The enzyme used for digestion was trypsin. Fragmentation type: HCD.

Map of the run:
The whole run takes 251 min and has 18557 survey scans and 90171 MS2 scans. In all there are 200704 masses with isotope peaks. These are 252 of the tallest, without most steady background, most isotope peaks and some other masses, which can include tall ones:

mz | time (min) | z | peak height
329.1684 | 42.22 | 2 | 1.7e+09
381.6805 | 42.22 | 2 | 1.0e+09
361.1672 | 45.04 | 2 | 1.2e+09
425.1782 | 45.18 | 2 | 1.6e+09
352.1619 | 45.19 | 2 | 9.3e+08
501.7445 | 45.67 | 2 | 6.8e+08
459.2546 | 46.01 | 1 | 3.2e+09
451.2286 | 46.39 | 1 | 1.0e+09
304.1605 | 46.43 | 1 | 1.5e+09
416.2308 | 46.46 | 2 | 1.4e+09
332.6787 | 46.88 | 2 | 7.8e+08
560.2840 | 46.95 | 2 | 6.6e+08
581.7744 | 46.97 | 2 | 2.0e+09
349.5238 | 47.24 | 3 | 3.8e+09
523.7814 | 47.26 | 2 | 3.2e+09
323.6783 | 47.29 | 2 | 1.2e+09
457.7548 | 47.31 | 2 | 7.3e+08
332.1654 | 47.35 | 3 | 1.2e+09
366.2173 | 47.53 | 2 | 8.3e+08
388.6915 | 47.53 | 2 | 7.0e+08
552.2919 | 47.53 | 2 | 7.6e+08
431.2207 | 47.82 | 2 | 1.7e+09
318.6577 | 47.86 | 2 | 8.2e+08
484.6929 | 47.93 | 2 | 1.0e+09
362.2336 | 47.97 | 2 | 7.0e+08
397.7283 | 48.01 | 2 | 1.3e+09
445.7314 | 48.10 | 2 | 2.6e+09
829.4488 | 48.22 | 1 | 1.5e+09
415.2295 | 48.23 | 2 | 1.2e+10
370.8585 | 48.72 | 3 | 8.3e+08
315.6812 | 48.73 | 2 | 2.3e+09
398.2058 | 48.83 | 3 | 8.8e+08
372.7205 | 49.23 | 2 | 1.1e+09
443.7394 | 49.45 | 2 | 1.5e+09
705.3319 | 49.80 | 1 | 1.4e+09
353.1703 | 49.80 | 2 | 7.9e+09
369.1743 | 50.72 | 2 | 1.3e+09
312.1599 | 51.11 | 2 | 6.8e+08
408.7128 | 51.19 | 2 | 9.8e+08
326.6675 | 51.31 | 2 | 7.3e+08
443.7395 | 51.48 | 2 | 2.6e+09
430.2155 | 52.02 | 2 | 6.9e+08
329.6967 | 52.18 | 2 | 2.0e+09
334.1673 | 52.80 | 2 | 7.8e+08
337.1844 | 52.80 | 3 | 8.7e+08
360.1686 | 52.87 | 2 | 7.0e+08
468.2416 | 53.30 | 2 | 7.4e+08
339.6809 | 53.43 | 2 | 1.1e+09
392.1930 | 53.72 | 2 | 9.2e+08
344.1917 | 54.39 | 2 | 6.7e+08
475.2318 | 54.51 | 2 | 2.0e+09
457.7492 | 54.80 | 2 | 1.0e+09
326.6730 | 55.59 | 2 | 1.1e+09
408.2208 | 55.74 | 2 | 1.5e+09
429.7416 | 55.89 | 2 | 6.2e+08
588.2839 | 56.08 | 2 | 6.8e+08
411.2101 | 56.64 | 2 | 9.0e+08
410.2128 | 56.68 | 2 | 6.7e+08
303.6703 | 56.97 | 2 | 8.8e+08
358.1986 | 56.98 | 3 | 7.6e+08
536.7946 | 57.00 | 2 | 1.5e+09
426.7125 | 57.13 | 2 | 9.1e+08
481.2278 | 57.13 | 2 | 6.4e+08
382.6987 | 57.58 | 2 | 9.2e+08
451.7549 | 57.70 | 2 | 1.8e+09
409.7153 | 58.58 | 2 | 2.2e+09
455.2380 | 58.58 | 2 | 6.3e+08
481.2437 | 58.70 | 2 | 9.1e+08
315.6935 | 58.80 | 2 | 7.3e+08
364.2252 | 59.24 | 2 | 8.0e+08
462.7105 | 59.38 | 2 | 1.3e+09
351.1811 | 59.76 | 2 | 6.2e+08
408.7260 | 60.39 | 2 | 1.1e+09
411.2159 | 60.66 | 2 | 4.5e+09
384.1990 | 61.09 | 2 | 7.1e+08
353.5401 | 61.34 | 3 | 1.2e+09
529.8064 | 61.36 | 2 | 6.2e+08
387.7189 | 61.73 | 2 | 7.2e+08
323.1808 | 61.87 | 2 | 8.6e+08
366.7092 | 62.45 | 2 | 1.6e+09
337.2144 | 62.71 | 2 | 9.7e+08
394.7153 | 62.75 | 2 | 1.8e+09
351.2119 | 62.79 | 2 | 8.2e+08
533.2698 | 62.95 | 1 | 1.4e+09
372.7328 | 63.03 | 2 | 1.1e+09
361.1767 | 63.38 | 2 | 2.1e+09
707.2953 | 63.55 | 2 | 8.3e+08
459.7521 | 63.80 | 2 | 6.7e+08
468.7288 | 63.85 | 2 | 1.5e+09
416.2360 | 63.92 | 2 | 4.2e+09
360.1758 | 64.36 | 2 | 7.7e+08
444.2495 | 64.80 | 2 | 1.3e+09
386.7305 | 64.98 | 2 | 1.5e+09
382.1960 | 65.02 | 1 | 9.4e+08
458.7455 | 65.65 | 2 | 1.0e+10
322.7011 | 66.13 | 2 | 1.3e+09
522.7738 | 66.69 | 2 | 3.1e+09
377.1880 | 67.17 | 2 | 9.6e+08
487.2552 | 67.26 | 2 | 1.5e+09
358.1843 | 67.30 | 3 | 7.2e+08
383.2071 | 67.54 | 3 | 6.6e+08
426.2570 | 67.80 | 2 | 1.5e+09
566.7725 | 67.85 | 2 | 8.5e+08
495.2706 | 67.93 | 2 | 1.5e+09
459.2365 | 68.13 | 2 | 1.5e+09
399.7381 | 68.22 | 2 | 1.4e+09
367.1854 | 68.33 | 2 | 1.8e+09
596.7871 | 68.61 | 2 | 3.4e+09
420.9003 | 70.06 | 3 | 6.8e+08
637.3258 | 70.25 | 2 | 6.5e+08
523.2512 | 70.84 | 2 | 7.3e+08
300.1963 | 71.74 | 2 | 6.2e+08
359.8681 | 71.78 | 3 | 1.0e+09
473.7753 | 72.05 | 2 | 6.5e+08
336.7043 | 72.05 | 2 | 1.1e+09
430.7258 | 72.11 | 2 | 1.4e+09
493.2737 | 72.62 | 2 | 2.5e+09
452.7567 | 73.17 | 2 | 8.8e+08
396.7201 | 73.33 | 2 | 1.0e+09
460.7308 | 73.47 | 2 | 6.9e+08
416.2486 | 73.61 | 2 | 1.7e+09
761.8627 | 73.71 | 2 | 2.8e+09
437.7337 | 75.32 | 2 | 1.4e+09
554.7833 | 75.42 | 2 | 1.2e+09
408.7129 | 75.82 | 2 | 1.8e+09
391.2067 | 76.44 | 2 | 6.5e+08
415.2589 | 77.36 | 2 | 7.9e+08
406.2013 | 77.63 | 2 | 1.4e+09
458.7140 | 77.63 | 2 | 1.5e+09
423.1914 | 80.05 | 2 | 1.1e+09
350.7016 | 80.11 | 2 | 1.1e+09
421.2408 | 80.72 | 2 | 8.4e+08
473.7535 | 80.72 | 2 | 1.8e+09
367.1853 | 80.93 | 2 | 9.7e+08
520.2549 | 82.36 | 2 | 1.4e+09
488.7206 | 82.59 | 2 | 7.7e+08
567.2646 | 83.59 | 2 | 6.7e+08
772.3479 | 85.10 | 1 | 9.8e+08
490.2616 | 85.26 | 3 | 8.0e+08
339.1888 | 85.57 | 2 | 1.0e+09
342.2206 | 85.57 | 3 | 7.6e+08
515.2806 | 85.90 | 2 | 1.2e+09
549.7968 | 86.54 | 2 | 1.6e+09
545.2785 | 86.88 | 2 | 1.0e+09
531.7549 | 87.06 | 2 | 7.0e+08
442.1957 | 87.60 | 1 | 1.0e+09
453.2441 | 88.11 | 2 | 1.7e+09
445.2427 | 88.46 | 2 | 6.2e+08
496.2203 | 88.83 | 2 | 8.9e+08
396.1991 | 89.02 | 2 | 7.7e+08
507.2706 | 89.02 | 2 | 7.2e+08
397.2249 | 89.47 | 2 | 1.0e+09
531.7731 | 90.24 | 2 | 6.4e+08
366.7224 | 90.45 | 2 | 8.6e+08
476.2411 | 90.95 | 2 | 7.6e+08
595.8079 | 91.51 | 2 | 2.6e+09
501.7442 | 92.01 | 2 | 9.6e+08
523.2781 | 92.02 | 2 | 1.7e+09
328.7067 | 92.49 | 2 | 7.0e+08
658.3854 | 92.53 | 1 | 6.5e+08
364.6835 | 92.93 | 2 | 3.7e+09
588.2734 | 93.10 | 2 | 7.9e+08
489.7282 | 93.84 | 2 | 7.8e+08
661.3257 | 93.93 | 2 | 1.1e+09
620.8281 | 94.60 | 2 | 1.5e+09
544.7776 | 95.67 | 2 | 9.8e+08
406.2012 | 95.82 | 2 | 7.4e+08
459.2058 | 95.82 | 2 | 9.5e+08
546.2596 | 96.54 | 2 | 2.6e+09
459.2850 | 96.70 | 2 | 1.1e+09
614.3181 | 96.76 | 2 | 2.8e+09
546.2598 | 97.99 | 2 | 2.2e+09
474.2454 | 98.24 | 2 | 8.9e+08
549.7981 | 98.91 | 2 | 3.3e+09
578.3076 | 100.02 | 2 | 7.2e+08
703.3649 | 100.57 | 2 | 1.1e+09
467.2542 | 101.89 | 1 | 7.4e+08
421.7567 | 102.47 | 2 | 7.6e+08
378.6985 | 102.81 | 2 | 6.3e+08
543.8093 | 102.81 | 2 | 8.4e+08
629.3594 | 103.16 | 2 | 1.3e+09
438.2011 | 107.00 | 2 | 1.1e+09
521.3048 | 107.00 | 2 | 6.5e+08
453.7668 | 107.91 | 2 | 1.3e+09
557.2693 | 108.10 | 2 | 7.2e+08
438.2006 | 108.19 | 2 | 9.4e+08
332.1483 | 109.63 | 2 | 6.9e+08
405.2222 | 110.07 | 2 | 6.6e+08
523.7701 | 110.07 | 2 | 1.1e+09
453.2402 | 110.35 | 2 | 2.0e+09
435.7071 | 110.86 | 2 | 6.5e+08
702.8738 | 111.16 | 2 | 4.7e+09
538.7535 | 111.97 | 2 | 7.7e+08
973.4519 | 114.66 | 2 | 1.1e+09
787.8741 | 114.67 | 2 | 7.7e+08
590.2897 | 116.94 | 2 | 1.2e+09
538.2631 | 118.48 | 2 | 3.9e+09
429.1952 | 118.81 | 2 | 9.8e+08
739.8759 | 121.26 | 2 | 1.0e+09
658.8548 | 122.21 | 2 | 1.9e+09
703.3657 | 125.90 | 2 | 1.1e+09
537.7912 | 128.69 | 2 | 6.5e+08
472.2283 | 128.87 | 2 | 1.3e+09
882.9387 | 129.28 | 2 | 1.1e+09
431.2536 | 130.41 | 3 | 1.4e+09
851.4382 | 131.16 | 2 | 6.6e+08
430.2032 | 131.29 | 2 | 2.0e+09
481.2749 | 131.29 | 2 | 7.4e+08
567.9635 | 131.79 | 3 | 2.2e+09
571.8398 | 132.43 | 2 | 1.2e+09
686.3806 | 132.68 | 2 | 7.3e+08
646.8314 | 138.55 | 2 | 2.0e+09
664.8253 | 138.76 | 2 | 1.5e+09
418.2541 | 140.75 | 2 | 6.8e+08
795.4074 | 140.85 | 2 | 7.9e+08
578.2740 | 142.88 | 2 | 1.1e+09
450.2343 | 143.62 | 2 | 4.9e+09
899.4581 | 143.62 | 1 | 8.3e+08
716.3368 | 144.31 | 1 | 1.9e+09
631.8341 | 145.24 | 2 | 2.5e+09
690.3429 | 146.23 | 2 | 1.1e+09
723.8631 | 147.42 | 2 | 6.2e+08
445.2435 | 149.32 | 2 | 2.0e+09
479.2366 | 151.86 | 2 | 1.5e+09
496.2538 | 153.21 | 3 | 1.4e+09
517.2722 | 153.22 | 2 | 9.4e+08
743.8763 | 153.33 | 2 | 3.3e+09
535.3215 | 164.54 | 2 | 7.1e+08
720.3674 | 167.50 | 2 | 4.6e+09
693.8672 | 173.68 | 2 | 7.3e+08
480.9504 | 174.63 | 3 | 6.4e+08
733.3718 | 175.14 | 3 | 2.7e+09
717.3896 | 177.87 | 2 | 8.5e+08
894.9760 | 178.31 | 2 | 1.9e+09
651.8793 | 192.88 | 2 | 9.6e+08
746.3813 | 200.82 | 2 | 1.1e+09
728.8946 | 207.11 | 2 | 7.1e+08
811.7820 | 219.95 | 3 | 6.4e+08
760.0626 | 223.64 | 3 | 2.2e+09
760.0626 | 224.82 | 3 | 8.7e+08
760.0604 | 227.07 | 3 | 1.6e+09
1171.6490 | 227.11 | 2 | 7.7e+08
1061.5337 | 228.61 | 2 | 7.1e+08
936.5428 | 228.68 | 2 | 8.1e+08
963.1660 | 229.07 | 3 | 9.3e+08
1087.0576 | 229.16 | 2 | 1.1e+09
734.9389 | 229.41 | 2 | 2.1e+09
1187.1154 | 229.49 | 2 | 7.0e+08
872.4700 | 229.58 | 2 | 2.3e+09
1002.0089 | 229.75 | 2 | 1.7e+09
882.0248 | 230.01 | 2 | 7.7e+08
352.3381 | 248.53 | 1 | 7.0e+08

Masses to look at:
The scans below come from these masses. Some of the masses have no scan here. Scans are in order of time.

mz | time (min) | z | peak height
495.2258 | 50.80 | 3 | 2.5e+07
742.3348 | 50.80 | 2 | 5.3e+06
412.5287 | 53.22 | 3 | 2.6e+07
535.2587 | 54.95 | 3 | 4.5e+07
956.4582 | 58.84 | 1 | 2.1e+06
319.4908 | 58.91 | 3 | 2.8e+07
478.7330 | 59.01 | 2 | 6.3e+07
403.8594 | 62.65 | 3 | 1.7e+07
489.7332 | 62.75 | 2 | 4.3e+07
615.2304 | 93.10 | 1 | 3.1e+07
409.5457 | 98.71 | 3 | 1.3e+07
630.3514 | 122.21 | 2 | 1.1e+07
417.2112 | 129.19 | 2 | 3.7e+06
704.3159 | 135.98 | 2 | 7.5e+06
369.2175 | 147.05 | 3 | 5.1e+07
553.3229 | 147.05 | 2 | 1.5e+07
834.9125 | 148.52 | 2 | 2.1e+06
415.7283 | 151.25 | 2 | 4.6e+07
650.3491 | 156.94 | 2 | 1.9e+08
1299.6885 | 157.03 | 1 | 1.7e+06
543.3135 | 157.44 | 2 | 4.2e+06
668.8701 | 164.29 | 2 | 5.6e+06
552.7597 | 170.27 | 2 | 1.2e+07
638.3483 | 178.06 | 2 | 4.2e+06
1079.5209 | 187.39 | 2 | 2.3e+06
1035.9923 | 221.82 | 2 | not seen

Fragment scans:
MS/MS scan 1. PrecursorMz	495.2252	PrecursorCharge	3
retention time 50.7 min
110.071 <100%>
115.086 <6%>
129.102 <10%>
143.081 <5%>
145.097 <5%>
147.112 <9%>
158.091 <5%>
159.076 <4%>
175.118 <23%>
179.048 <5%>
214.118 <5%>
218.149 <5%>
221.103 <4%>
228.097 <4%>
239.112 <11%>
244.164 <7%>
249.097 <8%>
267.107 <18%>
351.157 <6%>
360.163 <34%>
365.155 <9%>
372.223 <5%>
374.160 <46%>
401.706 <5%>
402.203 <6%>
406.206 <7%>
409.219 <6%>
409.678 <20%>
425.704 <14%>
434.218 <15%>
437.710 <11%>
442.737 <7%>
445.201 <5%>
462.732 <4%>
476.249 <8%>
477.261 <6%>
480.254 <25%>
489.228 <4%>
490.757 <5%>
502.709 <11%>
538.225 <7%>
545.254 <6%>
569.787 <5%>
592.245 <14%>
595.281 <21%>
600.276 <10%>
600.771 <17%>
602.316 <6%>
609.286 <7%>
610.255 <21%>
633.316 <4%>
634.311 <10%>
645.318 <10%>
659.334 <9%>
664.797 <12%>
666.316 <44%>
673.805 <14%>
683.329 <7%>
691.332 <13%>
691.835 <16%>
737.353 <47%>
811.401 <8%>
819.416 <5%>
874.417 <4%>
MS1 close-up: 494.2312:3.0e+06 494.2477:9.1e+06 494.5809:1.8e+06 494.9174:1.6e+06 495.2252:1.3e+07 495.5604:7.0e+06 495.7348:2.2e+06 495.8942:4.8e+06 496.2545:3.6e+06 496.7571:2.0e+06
Annotated peaks: 175.12 (y1) | 409.22 (y3) | 480.25 (y4) | 595.28 (y5) | 666.32 (y6) | 737.35 (y7) | 874.42 (y8) | 437.71 (y8²⁺) | 545.25 (y11²⁺) | 609.29 (y12²⁺) | 673.81 (y13²⁺) | 267.11 (b2) | 610.26 (b6) | 374.16 (b7²⁺) | 409.68 (b8²⁺) | 445.20 (b9²⁺) | 502.71 (b10²⁺) | 538.23 (b11²⁺) | 158.09 (y1-NH3) | 600.28 (y12-H2O²⁺) | 600.77 (y12-NH3²⁺) | 664.80 (y13-H2O²⁺) | 249.10 (b2-H2O) | 592.25 (b6-H2O) | 365.16 (b7-H2O²⁺) | 239.11 (a2) | 115.09 (internal-AA-CO) | 143.08 (internal-AA) | 159.08 (internal-GT) | 110.07 (immonium H)
Ranked matches:
1. HEQGGTHAADAYAR | 0.99

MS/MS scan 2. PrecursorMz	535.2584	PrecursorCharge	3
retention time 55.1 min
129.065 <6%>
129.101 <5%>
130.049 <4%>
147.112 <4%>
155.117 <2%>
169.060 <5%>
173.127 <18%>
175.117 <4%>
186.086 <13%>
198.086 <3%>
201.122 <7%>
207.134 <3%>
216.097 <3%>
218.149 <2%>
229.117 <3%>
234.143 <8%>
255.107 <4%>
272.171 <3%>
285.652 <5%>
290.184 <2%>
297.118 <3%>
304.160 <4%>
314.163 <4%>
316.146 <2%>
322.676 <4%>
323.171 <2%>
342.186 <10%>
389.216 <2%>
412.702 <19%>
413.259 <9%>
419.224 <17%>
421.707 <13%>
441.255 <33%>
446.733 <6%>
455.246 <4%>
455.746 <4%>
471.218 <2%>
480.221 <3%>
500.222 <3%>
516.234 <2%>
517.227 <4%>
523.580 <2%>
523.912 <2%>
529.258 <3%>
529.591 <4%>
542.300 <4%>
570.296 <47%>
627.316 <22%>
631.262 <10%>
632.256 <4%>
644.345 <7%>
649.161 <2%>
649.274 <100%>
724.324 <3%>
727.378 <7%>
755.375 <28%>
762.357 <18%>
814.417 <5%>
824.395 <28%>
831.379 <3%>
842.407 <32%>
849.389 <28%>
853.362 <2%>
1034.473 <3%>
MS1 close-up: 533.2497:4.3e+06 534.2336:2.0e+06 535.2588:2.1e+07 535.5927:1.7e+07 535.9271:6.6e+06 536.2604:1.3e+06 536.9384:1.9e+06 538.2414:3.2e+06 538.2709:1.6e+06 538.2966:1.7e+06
Annotated peaks: no ion series assigned
Ranked matches: unidentified

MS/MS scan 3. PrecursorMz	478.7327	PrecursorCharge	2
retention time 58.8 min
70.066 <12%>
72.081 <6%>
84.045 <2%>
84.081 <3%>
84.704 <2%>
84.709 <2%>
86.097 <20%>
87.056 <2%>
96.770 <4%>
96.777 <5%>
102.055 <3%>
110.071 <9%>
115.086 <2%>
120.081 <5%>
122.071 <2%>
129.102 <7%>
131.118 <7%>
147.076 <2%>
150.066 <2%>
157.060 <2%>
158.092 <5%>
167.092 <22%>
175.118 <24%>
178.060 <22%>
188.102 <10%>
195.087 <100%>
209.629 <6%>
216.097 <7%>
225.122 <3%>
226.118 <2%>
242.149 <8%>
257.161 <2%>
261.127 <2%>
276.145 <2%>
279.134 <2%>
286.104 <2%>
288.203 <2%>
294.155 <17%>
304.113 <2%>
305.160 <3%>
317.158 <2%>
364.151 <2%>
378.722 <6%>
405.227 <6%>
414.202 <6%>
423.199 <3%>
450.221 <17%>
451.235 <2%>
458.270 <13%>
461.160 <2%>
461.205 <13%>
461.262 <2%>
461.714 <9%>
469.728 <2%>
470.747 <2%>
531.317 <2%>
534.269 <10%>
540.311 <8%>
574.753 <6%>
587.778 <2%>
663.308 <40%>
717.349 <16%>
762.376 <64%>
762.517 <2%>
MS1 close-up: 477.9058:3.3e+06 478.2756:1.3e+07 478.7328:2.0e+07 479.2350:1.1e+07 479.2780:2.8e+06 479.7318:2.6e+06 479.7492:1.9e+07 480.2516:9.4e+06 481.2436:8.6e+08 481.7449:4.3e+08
Annotated peaks: 175.12 (y1) | 405.23 (y3) | 534.27 (y4) | 663.31 (y5) | 762.38 (y6) | 450.22 (y7²⁺) | 195.09 (b2) | 294.16 (b3) | 423.20 (b4) | 158.09 (y1-NH3) | 257.16 (y2-NH3) | 276.15 (b3-H2O) | 167.09 (a2) | 469.73 (p-H2O²⁺) | 72.08 (immonium V) | 84.05 (immonium E-H2O) | 102.06 (immonium E) | 110.07 (immonium H)
Ranked matches:
1. GHVEEMVR | 0.99

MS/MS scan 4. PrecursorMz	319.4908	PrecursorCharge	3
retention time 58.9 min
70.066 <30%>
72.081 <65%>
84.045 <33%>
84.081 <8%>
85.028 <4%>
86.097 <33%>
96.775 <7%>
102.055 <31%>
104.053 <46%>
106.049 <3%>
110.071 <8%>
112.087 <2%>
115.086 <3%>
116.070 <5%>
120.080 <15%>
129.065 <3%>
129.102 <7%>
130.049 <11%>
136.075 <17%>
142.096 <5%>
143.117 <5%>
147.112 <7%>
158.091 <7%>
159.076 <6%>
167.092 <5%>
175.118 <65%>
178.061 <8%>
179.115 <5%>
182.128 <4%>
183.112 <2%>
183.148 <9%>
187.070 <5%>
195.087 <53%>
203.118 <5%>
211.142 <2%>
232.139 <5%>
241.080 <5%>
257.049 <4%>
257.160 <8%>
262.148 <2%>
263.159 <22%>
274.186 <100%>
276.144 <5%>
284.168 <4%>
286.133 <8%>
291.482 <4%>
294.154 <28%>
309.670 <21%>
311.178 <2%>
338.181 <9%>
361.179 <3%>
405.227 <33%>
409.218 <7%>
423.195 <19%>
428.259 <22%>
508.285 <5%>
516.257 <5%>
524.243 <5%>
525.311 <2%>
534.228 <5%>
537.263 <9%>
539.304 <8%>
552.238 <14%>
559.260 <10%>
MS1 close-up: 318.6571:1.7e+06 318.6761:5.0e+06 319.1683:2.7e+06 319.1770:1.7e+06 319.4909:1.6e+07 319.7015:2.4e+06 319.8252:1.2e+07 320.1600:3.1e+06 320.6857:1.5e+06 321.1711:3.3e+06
The same neutral mass as scan 3, in a different charge state and at about the same time. Shared peaks include that scan's b2, b3, b4, y1 and y3.
Annotated peaks: 175.12 (y1) | 274.19 (y2) | 405.23 (y3) | 203.12 (y3²⁺) | 195.09 (b2) | 294.15 (b3) | 423.20 (b4) | 552.24 (b5) | 158.09 (y1-NH3) | 257.16 (y2-NH3) | 516.26 (y4-H2O) | 276.14 (b3-H2O) | 534.23 (b5-H2O) | 167.09 (a2) | 524.24 (a5) | 72.08 (immonium V) | 84.05 (immonium E-H2O) | 102.06 (immonium E) | 104.05 (immonium M) | 110.07 (immonium H) | 112.09 (immonium R-NH3)
Ranked matches:
1. GHVEEMVR | 0.98

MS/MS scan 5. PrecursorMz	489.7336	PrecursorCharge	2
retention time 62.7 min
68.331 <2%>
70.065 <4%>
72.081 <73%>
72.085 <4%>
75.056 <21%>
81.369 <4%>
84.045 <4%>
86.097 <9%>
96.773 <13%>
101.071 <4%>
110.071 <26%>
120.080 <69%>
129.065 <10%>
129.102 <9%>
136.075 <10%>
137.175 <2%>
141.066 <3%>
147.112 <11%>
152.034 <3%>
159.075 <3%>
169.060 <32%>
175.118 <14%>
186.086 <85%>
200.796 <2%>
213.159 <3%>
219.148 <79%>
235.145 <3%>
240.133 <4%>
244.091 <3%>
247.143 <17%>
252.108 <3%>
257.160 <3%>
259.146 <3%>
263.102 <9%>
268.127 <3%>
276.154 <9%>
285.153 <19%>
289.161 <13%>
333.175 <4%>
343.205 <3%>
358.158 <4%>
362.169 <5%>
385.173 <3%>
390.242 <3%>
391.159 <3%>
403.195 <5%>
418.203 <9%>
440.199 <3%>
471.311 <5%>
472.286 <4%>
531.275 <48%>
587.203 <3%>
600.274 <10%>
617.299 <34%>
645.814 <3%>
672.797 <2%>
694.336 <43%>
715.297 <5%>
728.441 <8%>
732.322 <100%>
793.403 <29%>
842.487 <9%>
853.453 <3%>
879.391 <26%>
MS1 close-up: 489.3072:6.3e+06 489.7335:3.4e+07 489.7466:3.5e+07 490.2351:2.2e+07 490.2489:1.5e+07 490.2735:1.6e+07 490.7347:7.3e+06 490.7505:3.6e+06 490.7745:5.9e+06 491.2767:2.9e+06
Annotated peaks: 175.12 (y1) | 289.16 (y2) | 418.20 (y3) | 617.30 (y5) | 732.32 (y6) | 879.39 (y7) | 440.20 (y7²⁺) | 247.14 (b2) | 362.17 (b3) | 600.27 (y5-NH3) | 715.30 (y6-NH3) | 219.15 (a2) | 244.09 (internal-DQ) | 263.10 (internal-FD) | 391.16 (internal-FDQ) | 72.08 (immonium V) | 84.05 (immonium E-H2O) | 101.07 (immonium Q) | 120.08 (immonium F)
Ranked matches:
1. VFDQAENR | 0.90

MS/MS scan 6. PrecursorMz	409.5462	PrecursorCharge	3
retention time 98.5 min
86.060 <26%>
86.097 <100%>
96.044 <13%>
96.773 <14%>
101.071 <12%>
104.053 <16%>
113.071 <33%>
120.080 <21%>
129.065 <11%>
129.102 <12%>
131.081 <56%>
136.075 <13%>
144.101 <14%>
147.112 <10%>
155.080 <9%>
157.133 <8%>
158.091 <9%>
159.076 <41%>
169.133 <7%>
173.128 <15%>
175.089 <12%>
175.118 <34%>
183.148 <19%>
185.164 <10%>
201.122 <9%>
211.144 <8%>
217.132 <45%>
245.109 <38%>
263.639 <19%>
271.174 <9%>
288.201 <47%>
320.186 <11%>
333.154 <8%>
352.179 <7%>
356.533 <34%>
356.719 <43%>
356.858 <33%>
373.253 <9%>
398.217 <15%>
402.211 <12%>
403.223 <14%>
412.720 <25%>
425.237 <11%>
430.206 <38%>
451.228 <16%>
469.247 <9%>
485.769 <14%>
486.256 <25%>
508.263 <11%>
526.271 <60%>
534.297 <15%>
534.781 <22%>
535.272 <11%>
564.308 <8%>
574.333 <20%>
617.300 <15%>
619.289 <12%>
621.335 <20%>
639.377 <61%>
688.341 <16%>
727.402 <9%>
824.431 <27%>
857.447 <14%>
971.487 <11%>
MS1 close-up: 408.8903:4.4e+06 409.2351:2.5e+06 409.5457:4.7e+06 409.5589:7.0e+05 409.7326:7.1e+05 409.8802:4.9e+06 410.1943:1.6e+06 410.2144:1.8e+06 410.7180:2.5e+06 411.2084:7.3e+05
Annotated peaks: 147.11 (y1) | 398.22 (y3) | 469.25 (y4) | 526.27 (y5) | 263.64 (y5²⁺) | 320.19 (y6²⁺) | 824.43 (y9) | 412.72 (y9²⁺) | 971.49 (y10) | 486.26 (y10²⁺) | 534.78 (y11²⁺) | 356.86 (y11³⁺) | 159.08 (b2) | 129.10 (y1-H2O) | 131.08 (a2) | 333.15 (internal-FGGA) | 430.21 (internal-PFGGA) | 86.10 (immonium L/I) | 120.08 (immonium F)
Ranked matches:
1. GTPFGGALGAGH(+57.02)K | 0.70
2. something else | 0.30

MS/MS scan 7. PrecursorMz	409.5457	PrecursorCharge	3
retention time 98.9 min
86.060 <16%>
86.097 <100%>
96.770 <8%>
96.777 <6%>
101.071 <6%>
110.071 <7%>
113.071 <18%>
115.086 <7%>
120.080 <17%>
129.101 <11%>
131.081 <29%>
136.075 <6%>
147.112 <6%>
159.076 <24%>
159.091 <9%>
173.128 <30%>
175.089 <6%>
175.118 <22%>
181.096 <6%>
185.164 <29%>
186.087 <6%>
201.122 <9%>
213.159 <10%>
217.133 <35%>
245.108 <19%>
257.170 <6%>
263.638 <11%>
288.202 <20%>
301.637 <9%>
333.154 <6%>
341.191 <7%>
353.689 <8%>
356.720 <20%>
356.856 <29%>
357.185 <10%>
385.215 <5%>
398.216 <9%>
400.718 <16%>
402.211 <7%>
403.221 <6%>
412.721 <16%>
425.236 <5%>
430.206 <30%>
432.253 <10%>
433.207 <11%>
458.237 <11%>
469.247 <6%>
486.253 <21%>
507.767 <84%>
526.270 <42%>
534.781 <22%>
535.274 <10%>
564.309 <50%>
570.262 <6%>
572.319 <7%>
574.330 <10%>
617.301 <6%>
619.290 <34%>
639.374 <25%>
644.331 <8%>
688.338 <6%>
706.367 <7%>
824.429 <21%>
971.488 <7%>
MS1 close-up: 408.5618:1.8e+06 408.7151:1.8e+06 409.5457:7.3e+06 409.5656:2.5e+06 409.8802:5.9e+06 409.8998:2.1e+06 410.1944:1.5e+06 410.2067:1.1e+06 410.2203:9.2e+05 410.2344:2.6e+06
Annotated peaks: 147.11 (y1) | 341.19 (y2) | 398.22 (y3) | 469.25 (y4) | 526.27 (y5) | 263.64 (y5²⁺) | 824.43 (y9) | 412.72 (y9²⁺) | 971.49 (y10) | 486.25 (y10²⁺) | 534.78 (y11²⁺) | 356.86 (y11³⁺) | 159.08 (b2) | 129.10 (y1-H2O) | 570.26 (b7-H2O) | 131.08 (a2) | 186.09 (internal-GGA) | 333.15 (internal-FGGA) | 430.21 (internal-PFGGA) | 86.10 (immonium L/I) | 110.07 (immonium H) | 120.08 (immonium F)
Ranked matches:
1. GTPFGGALGAGH(+57.02)K | 0.90

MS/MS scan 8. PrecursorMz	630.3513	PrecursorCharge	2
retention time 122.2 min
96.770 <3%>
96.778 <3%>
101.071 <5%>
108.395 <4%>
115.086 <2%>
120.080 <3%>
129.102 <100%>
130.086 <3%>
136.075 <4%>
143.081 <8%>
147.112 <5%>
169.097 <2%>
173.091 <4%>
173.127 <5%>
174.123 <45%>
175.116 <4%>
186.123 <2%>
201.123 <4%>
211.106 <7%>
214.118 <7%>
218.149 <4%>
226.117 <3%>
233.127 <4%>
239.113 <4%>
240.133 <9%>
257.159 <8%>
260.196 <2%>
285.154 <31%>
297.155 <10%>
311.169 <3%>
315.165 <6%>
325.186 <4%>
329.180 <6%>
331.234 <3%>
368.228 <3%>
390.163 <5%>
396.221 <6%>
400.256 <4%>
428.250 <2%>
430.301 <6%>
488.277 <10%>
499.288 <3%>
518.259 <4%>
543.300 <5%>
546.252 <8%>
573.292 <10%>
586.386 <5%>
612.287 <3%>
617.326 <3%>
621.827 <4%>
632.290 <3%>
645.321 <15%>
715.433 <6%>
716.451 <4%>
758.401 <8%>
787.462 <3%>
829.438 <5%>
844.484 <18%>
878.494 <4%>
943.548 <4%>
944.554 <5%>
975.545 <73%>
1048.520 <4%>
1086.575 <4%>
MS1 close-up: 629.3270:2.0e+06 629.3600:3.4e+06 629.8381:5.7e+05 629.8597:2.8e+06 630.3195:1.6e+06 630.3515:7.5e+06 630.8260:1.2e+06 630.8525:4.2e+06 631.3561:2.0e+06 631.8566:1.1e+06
Annotated peaks: 147.11 (y1) | 218.15 (y2) | 331.23 (y3) | 430.30 (y4) | 586.39 (y6) | 715.43 (y7) | 878.49 (y8) | 975.55 (y9) | 488.28 (y9²⁺) | 285.15 (b2) | 130.09 (y1-NH3) | 201.12 (y2-NH3) | 1086.58 (y10-NH3) | 543.30 (y10-H2O²⁺) | 129.10 (a1) | 257.16 (a2) | 226.12 (internal-QP) | 390.16 (internal-PYE) | 546.25 (internal-PYEGV) | 645.32 (internal-PYEGVV) | 101.07 (immonium Q) | 136.08 (immonium Y)
Ranked matches:
1. (+57.02)-VQPYEGVVIAK | 0.75
2. something else | 0.25

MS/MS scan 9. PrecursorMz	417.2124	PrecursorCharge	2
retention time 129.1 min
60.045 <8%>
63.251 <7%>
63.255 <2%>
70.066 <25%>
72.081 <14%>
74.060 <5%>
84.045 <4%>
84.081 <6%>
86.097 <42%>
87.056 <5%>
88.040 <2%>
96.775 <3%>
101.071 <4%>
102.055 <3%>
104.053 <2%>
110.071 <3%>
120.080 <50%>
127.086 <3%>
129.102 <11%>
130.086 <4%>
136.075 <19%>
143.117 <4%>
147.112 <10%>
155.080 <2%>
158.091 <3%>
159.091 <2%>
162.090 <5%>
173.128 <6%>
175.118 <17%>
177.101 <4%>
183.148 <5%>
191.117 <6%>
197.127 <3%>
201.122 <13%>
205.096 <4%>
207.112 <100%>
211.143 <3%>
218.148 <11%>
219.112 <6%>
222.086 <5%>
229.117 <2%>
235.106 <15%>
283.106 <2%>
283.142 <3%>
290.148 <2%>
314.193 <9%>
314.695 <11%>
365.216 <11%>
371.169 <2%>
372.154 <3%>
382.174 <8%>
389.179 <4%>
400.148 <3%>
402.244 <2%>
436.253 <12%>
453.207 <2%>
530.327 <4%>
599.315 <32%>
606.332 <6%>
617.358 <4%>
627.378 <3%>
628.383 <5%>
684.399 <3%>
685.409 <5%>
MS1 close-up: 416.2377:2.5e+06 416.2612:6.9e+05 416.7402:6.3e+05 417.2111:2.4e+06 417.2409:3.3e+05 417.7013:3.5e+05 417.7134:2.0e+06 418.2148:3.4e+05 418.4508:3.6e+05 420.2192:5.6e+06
Annotated peaks: 147.11 (y1) | 218.15 (y2) | 365.22 (y3) | 436.25 (y4) | 599.32 (y5) | 235.11 (b2) | 129.10 (y1-H2O) | 130.09 (y1-NH3) | 201.12 (y2-NH3) | 60.05 (a1) | 207.11 (a2) | 191.12 (internal-AF-CO) | 219.11 (internal-AF) | 290.15 (internal-AFA) | 382.17 (internal-FYA) | 453.21 (internal-YAFA) | 84.08 (immonium K-NH3) | 120.08 (immonium F) | 136.08 (immonium Y)
Ranked matches:
1. SFYAFAK | 0.99

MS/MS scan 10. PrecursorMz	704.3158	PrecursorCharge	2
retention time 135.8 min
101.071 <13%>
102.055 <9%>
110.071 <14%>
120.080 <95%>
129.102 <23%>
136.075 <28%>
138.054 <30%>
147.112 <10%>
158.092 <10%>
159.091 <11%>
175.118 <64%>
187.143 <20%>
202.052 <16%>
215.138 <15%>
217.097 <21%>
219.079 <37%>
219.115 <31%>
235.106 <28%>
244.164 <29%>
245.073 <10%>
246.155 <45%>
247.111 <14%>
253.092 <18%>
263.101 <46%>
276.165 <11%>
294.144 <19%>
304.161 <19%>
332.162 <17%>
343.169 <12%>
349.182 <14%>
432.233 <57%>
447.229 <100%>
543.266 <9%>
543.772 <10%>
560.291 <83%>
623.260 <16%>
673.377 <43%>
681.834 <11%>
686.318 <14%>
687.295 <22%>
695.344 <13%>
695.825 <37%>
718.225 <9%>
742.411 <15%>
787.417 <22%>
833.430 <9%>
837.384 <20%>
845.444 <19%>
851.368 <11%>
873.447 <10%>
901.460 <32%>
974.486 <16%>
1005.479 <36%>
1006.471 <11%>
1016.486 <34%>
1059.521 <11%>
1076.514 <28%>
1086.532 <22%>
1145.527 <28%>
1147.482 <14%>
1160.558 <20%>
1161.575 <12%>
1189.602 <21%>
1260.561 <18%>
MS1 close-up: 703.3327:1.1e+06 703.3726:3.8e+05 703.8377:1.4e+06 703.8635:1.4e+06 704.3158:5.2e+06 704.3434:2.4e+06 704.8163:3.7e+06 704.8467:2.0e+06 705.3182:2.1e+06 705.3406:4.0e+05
Annotated peaks: 175.12 (y1) | 246.16 (y2) | 432.23 (y3) | 560.29 (y4) | 673.38 (y5) | 787.42 (y6) | 901.46 (y7) | 1016.49 (y8) | 1145.53 (y9) | 1260.56 (y10) | 263.10 (b2) | 158.09 (y1-NH3) | 543.27 (y4-NH3) | 718.23 (b6-NH3) | 235.11 (a2) | 101.07 (immonium Q) | 102.06 (immonium E) | 120.08 (immonium F) | 159.09 (immonium W)
Ranked matches:
1. FDEDNNIQWAR | 0.99

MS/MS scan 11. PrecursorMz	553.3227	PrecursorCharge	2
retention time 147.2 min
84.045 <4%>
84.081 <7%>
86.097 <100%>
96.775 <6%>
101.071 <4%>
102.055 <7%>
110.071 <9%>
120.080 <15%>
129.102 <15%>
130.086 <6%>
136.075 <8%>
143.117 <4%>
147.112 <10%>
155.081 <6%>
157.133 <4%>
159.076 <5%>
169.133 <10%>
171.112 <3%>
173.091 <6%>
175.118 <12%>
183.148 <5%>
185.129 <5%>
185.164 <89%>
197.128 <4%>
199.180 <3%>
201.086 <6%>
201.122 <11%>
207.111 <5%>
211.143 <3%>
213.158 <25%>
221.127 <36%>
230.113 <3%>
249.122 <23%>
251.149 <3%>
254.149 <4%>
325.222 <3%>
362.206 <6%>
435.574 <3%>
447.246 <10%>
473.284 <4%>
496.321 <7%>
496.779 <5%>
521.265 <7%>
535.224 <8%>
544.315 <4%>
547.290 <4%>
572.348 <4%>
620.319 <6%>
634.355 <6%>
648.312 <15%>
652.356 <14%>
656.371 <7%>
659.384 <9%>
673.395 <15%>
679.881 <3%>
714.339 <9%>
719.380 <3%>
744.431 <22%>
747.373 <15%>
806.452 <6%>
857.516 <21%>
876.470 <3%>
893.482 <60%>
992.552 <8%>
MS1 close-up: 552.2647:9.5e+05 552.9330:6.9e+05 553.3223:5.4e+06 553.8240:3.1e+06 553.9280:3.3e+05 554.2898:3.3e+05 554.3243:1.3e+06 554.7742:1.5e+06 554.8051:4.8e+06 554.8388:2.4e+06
Annotated peaks: 147.11 (y1) | 496.32 (y4) | 659.38 (y5) | 806.45 (y6) | 893.48 (y7) | 447.25 (y7²⁺) | 992.55 (y8) | 496.78 (y8²⁺) | 213.16 (b2) | 747.37 (b6) | 129.10 (y1-H2O) | 130.09 (y1-NH3) | 185.16 (a2) | 719.38 (a6) | 544.32 (p-H2O²⁺) | 251.15 (internal-HL) | 535.22 (internal-SFYH) | 84.08 (immonium K-NH3) | 86.10 (immonium L/I) | 110.07 (immonium H) | 120.08 (immonium F) | 136.08 (immonium Y)
Ranked matches:
1. LVSFYHLVK | 0.99

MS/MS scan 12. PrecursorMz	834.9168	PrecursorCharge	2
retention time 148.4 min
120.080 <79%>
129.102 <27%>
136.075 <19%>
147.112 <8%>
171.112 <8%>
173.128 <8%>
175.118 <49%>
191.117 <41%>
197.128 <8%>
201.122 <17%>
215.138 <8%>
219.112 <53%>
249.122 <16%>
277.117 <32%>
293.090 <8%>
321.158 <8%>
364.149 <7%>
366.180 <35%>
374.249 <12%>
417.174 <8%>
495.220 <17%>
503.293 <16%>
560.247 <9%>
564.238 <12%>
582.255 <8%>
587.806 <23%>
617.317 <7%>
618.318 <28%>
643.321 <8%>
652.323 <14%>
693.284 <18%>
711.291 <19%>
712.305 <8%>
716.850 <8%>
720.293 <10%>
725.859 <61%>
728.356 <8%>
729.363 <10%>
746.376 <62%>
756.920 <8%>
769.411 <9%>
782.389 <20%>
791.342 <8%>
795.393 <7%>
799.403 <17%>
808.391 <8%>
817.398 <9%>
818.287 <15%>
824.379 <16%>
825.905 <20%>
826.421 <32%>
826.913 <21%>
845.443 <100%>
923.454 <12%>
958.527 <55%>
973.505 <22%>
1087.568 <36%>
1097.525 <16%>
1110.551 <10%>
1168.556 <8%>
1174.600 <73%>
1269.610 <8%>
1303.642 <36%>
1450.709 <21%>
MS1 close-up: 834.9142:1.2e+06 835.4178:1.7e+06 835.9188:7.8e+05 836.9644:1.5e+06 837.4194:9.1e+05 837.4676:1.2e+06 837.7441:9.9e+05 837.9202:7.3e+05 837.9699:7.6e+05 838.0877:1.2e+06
Annotated peaks: no ion series assigned
Ranked matches: unknown

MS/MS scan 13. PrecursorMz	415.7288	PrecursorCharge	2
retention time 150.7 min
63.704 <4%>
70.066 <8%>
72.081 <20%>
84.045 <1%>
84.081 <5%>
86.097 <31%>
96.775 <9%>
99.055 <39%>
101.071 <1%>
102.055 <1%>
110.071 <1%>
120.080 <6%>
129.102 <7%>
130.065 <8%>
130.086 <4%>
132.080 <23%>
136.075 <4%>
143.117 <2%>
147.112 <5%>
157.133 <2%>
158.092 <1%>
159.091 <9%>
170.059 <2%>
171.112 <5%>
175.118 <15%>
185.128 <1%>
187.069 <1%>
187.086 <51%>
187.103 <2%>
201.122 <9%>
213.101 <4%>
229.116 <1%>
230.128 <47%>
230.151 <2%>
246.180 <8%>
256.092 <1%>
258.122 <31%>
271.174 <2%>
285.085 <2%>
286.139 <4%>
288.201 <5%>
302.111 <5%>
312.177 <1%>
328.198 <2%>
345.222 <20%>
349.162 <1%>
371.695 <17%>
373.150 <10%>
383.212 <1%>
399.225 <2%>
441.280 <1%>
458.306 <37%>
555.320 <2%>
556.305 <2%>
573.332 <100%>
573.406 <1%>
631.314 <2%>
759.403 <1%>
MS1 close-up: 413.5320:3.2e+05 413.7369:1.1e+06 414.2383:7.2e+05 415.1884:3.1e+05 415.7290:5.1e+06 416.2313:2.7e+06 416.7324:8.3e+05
Annotated peaks: 175.12 (y1) | 288.20 (y2) | 345.22 (y3) | 458.31 (y4) | 573.33 (y5) | 759.40 (y6) | 258.12 (b2) | 373.15 (b3) | 158.09 (y1-NH3) | 271.17 (y2-NH3) | 328.20 (y3-NH3) | 441.28 (y4-NH3) | 555.32 (y5-H2O) | 556.31 (y5-NH3) | 371.70 (y6-NH3²⁺) | 230.13 (a2) | 143.12 (internal-LG-CO) | 171.11 (internal-LG) | 201.12 (internal-DL-CO) | 229.12 (internal-DL) | 286.14 (internal-DLG) | 302.11 (internal-WD) | 86.10 (immonium L/I) | 159.09 (immonium W)
Ranked matches:
1. AWDLGIR | 0.99

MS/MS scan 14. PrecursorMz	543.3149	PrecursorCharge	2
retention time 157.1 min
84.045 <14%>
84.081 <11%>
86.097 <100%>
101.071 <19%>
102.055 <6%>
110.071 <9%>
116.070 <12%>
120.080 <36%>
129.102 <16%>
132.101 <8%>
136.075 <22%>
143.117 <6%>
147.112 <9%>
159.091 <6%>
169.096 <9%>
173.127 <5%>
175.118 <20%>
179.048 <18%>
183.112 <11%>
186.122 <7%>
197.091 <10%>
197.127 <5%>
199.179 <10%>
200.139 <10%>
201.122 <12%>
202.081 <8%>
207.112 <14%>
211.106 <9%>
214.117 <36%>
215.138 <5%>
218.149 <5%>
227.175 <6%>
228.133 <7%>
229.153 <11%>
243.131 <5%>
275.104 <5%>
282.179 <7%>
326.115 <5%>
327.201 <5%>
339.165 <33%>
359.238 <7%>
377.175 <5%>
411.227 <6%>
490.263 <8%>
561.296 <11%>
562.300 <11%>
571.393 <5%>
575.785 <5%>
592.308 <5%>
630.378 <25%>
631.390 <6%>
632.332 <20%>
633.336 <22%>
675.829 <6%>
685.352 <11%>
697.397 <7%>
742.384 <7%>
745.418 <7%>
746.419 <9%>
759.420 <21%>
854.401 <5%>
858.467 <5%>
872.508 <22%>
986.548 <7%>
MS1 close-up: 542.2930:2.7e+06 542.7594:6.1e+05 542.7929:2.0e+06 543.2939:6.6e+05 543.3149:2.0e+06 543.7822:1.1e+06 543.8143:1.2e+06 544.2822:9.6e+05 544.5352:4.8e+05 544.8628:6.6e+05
Annotated peaks: 147.11 (y1) | 218.15 (y2) | 630.38 (y6) | 759.42 (y7) | 872.51 (y8) | 986.55 (y9) | 214.12 (b2) | 327.20 (b3) | 129.10 (y1-H2O) | 200.14 (y2-H2O) | 201.12 (y2-NH3) | 197.09 (b2-NH3) | 186.12 (a2) | 84.05 (immonium E-H2O) | 84.08 (immonium K-NH3) | 86.10 (immonium L/I) | 102.06 (immonium E)
Ranked matches:
1. VNLEADLLAK | 0.45
2. VNLEADLIAK | 0.45
These differ only by I and L, which have the same mass.

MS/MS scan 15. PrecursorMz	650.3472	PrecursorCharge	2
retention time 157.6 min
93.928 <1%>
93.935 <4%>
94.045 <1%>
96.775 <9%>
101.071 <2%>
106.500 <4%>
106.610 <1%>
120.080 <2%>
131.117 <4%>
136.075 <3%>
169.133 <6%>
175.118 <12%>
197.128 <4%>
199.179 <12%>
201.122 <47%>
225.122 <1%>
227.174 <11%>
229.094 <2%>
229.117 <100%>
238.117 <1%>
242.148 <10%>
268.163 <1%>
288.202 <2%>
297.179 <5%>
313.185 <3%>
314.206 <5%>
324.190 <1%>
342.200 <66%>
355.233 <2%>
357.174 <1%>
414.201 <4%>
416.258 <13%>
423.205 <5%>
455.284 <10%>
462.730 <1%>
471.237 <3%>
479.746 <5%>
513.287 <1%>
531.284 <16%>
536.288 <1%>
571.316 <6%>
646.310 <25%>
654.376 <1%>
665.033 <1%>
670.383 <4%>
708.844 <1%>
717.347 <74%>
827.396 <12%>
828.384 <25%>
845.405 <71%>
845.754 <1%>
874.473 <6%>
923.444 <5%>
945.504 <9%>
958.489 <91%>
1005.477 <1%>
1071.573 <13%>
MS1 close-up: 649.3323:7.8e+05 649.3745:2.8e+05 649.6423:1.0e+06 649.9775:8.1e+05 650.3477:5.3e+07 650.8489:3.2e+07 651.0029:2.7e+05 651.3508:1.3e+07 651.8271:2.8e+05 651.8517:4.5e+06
Annotated peaks: 175.12 (y1) | 288.20 (y2) | 416.26 (y3) | 531.28 (y4) | 646.31 (y5) | 717.35 (y6) | 845.41 (y7) | 423.21 (y7²⁺) | 958.49 (y8) | 479.75 (y8²⁺) | 1071.57 (y9) | 536.29 (y9²⁺) | 229.12 (b2) | 342.20 (b3) | 455.28 (b4) | 654.38 (b6) | 827.40 (y7-H2O) | 828.38 (y7-NH3) | 414.20 (y7-H2O²⁺) | 471.24 (y8-NH3²⁺) | 324.19 (b3-H2O) | 201.12 (a2) | 314.21 (a3) | 199.18 (internal-LI-CO) | 227.17 (internal-LI) | 242.15 (internal-LQ) | 313.19 (internal-LQA) | 355.23 (internal-ILQ) | 357.17 (internal-DQL) | 101.07 (immonium Q)
Ranked matches:
1. DLILQADDQLR | 0.99

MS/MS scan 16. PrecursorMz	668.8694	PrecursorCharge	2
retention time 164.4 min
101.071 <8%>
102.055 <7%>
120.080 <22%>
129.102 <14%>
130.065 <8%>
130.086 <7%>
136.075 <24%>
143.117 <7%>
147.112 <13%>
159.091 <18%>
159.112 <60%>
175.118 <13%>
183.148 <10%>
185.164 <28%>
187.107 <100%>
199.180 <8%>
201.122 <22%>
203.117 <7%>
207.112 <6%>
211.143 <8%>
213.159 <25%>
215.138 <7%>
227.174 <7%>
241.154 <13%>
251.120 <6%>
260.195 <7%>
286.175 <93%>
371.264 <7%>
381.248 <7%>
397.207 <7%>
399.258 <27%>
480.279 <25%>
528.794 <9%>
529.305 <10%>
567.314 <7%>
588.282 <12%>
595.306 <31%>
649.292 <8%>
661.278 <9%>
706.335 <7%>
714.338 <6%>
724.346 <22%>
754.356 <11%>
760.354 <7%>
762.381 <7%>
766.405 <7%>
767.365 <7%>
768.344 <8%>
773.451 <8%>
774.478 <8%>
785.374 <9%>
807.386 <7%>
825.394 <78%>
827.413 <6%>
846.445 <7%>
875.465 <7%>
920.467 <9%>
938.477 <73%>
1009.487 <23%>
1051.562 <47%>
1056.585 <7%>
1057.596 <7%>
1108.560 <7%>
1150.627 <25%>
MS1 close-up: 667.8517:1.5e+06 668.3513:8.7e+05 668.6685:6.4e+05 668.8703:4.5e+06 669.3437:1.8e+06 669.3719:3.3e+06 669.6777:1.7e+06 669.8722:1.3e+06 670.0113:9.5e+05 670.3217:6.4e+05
Annotated peaks: 147.11 (y1) | 260.20 (y2) | 480.28 (y4) | 595.31 (y5) | 724.35 (y6) | 825.39 (y7) | 938.48 (y8) | 1051.56 (y9) | 1150.63 (y10) | 187.11 (b2) | 286.18 (b3) | 399.26 (b4) | 129.10 (y1-H2O) | 130.09 (y1-NH3) | 706.34 (y6-H2O) | 807.39 (y7-H2O) | 920.47 (y8-H2O) | 381.25 (b4-H2O) | 159.11 (a2) | 371.26 (a4) | 185.16 (internal-VL-CO) | 199.18 (internal-LL-CO) | 213.16 (internal-VL) | 215.14 (internal-LT) | 227.17 (internal-LL) | 102.06 (immonium E) | 136.08 (immonium Y)
Ranked matches:
1. SVVLLTEN(+0.98)GYLK | 0.99

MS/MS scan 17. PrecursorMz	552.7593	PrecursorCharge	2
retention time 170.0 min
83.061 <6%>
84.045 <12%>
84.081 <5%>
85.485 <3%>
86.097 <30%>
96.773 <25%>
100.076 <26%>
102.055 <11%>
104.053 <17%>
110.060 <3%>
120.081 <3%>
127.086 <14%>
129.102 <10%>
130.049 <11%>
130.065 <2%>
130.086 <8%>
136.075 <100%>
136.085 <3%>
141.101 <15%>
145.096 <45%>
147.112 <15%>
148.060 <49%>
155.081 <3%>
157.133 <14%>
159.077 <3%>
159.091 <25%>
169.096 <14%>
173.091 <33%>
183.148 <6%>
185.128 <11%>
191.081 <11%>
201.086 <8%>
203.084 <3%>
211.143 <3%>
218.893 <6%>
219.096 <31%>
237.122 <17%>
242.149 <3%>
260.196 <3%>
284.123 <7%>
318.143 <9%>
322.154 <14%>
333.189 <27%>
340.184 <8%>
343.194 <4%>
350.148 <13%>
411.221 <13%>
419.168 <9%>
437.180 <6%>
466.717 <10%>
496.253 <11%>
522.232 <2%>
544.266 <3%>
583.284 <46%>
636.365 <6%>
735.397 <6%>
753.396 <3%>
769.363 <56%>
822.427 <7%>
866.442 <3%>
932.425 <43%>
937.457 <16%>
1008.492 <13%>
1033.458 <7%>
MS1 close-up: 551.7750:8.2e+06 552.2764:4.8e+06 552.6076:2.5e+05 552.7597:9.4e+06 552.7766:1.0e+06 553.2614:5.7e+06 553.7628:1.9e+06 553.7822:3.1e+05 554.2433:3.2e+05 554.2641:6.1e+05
Annotated peaks: 147.11 (y1) | 333.19 (y2) | 496.25 (y3) | 583.28 (y4) | 769.36 (y5) | 932.43 (y6) | 466.72 (y6²⁺) | 173.09 (b2) | 522.23 (b4) | 129.10 (y1-H2O) | 130.09 (y1-NH3) | 155.08 (b2-H2O) | 318.14 (b3-H2O) | 145.10 (a2) | 322.15 (internal-YW-CO) | 350.15 (internal-YW) | 419.17 (internal-YWS-H2O) | 437.18 (internal-YWS) | 84.08 (immonium K-NH3) | 136.08 (immonium Y) | 159.09 (immonium W)
Ranked matches:
1. ATYWSYWK | 0.99

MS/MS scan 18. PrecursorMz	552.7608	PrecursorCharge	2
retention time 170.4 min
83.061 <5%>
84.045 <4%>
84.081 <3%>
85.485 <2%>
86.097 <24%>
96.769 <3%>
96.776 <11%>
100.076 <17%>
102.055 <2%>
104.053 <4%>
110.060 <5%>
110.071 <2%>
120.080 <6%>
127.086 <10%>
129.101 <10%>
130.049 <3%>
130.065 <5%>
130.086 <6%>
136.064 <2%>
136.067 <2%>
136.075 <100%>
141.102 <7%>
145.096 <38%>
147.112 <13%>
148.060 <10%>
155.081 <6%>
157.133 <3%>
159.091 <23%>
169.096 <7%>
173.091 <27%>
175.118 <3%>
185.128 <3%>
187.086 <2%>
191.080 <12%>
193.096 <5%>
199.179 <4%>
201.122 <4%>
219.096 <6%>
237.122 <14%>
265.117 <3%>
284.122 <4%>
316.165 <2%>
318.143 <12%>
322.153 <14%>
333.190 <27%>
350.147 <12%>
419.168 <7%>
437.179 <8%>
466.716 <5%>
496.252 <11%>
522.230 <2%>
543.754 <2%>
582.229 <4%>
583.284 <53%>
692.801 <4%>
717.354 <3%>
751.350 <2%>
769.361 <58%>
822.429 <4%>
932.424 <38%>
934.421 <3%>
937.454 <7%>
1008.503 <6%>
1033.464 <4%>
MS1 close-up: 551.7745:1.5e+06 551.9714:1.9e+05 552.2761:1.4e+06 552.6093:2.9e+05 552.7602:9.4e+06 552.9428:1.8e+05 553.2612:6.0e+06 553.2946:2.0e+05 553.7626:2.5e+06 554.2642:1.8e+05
Same precursor as scan 17 and at about the same time. The peaks in common include that scan's b4, y1, y2, y3, y4, y5, y6 and y6²⁺.
Annotated peaks: 147.11 (y1) | 333.19 (y2) | 496.25 (y3) | 583.28 (y4) | 769.36 (y5) | 932.42 (y6) | 466.72 (y6²⁺) | 1033.46 (y7) | 173.09 (b2) | 522.23 (b4) | 129.10 (y1-H2O) | 130.09 (y1-NH3) | 316.17 (y2-NH3) | 751.35 (y5-H2O) | 155.08 (b2-H2O) | 318.14 (b3-H2O) | 145.10 (a2) | 543.75 (p-H2O²⁺) | 237.12 (internal-TY-CO) | 265.12 (internal-TY) | 322.15 (internal-YW-CO) | 350.15 (internal-YW) | 419.17 (internal-YWS-H2O) | 437.18 (internal-YWS) | 84.08 (immonium K-NH3) | 136.08 (immonium Y) | 159.09 (immonium W)
Ranked matches:
1. ATYWSYWK | 0.99

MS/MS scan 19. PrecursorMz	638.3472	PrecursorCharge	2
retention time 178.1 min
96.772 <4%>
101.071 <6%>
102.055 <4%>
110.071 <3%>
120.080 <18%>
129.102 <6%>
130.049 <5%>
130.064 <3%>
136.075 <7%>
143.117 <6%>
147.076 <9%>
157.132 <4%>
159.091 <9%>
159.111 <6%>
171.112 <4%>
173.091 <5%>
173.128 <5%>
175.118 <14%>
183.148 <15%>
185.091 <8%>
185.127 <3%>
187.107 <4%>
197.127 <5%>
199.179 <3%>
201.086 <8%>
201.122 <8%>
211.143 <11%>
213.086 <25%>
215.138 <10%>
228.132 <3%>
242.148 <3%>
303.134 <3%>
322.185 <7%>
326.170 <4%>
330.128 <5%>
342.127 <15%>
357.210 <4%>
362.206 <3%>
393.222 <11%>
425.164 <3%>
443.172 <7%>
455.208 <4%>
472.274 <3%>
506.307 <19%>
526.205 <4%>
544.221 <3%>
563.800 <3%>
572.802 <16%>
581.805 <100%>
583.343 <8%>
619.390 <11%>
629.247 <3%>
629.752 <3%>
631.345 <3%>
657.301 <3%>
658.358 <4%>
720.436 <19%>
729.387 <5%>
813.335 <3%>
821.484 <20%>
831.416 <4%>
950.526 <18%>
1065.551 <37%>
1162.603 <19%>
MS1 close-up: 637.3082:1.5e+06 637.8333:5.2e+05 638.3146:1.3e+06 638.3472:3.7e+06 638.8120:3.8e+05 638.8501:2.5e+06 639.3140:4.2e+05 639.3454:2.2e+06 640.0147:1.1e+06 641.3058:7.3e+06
Annotated peaks: 175.12 (y1) | 322.19 (y2) | 393.22 (y3) | 506.31 (y4) | 619.39 (y5) | 720.44 (y6) | 821.48 (y7) | 950.53 (y8) | 1065.55 (y9) | 1162.60 (y10) | 581.81 (y10²⁺) | 211.14 (b2) | 326.17 (b3) | 455.21 (b4) | 657.30 (b6) | 572.80 (y10-H2O²⁺) | 183.15 (a2) | 157.13 (internal-LA-CO) | 185.09 (internal-PD-CO) | 185.13 (internal-LA) | 197.13 (internal-TI-H2O) | 213.09 (internal-PD) | 215.14 (internal-TI) | 342.13 (internal-PDE) | 443.17 (internal-PDET) | 544.22 (internal-PDETT) | 102.06 (immonium E) | 120.08 (immonium F)
Ranked matches:
1. IPDETTILAFR | 0.99

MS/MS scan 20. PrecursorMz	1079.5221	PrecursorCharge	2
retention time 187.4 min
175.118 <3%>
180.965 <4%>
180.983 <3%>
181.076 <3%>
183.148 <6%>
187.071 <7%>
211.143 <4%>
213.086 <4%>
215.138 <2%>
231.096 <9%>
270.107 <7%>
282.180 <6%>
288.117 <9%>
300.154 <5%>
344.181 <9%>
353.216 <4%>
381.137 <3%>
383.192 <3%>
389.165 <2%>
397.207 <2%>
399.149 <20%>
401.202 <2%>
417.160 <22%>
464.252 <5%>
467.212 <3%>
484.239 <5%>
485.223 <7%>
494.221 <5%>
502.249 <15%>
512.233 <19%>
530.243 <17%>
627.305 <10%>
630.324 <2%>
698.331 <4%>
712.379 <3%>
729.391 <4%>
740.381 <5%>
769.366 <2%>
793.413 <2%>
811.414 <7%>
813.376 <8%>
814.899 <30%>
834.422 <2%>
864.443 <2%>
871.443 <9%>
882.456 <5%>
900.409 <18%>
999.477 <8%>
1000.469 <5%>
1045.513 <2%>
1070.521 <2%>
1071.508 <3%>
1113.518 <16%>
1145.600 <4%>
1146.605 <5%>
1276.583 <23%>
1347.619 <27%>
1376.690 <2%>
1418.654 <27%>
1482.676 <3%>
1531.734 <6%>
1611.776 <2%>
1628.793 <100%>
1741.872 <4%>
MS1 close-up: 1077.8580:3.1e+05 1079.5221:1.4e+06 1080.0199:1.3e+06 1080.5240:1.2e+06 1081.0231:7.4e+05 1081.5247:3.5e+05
Annotated peaks: 464.25 (y4) | 813.38 (y7) | 900.41 (y8) | 999.48 (y9) | 1113.52 (y10) | 1276.58 (y11) | 1347.62 (y12) | 1418.65 (y13) | 1628.79 (y15) | 814.90 (y15²⁺) | 1741.87 (y16) | 871.44 (y16²⁺) | 288.12 (b3) | 417.16 (b4) | 530.24 (b5) | 740.38 (b7) | 811.41 (b8) | 882.46 (b9) | 1045.51 (b10) | 1611.78 (y15-NH3) | 270.11 (b3-H2O) | 399.15 (b4-H2O) | 512.23 (b5-H2O) | 793.41 (b8-H2O) | 864.44 (b9-H2O) | 389.17 (a4) | 502.25 (a5) | 712.38 (a7) | 1070.52 (p-H2O²⁺) | 183.15 (internal-LP-CO) | 187.07 (internal-GE) | 211.14 (internal-LP) | 213.09 (internal-E(+14.02)S-H2O) | 231.10 (internal-E(+14.02)S) | 282.18 (internal-PIA) | 353.22 (internal-PIAA) | 630.32 (internal-PIAAYN)
Ranked matches:
1. GE(+14.02)SELPIAAYNVSGEYAM(+15.99)VK | 0.60
2. something else | 0.40

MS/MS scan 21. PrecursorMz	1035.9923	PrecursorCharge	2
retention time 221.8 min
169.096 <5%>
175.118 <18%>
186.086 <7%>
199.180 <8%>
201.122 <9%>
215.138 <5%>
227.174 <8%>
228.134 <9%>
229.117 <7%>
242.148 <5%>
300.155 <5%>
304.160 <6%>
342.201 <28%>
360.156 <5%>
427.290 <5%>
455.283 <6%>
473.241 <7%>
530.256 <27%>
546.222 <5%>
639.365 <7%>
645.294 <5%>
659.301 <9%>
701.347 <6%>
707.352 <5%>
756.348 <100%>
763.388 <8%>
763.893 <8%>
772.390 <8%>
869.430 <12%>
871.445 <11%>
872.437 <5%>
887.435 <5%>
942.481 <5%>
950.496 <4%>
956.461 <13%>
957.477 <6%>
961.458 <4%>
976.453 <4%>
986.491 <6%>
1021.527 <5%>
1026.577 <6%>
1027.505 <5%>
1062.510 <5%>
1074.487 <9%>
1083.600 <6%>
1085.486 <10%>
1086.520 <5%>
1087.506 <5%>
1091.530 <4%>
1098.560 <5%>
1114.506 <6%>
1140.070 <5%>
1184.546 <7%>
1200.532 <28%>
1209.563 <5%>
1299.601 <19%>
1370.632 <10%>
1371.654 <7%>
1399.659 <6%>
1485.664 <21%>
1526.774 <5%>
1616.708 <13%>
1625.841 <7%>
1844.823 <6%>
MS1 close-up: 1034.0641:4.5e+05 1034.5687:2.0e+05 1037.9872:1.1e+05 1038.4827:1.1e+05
Annotated peaks: 304.16 (y2) | 530.26 (y4) | 659.30 (y5) | 756.35 (y6) | 869.43 (y7) | 956.46 (y8) | 1200.53 (y10) | 1299.60 (y11) | 1370.63 (y12) | 1485.66 (y13) | 1616.71 (y14) | 1844.82 (y16) | 227.17 (b2) | 342.20 (b3) | 455.28 (b4) | 701.35 (b6) | 772.39 (b7) | 871.45 (b8) | 986.49 (b9) | 1184.55 (b11-H2O) | 199.18 (a2) | 427.29 (a4) | 201.12 (internal-SI) | 229.12 (internal-LD) | 360.16 (internal-DLM) | 473.24 (internal-LDLM)
Ranked matches:
1. ILDLMDAVDESIPEPERE | 0.99

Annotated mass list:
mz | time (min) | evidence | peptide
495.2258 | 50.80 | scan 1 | HEQGGTHAADAYAR
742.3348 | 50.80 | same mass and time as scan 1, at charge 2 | HEQGGTHAADAYAR
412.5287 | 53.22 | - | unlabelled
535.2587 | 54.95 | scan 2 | unlabelled
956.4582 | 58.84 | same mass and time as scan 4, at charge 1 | GHVEEMVR
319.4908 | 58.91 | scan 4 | GHVEEMVR
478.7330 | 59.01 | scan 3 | GHVEEMVR
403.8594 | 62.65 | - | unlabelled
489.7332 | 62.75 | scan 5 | VFDQAENR
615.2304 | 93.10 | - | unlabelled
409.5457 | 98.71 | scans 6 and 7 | GTPFGGALGAGH(+57.02)K
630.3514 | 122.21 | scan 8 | (+57.02)-VQPYEGVVIAK (uncertain)
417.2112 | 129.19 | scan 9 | SFYAFAK
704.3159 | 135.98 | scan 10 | FDEDNNIQWAR
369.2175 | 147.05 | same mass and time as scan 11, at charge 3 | LVSFYHLVK
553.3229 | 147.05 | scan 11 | LVSFYHLVK
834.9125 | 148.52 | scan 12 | unlabelled
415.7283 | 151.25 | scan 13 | AWDLGIR
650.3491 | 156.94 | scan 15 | DLILQADDQLR
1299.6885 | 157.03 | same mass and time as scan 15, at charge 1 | DLILQADDQLR
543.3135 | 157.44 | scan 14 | VNLEADLLAK (I or L uncertain)
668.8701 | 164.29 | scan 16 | SVVLLTEN(+0.98)GYLK
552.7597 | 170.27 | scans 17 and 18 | ATYWSYWK
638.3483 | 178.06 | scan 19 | IPDETTILAFR
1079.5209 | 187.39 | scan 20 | GE(+14.02)SELPIAAYNVSGEYAM(+15.99)VK (uncertain)
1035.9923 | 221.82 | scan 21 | ILDLMDAVDESIPEPERE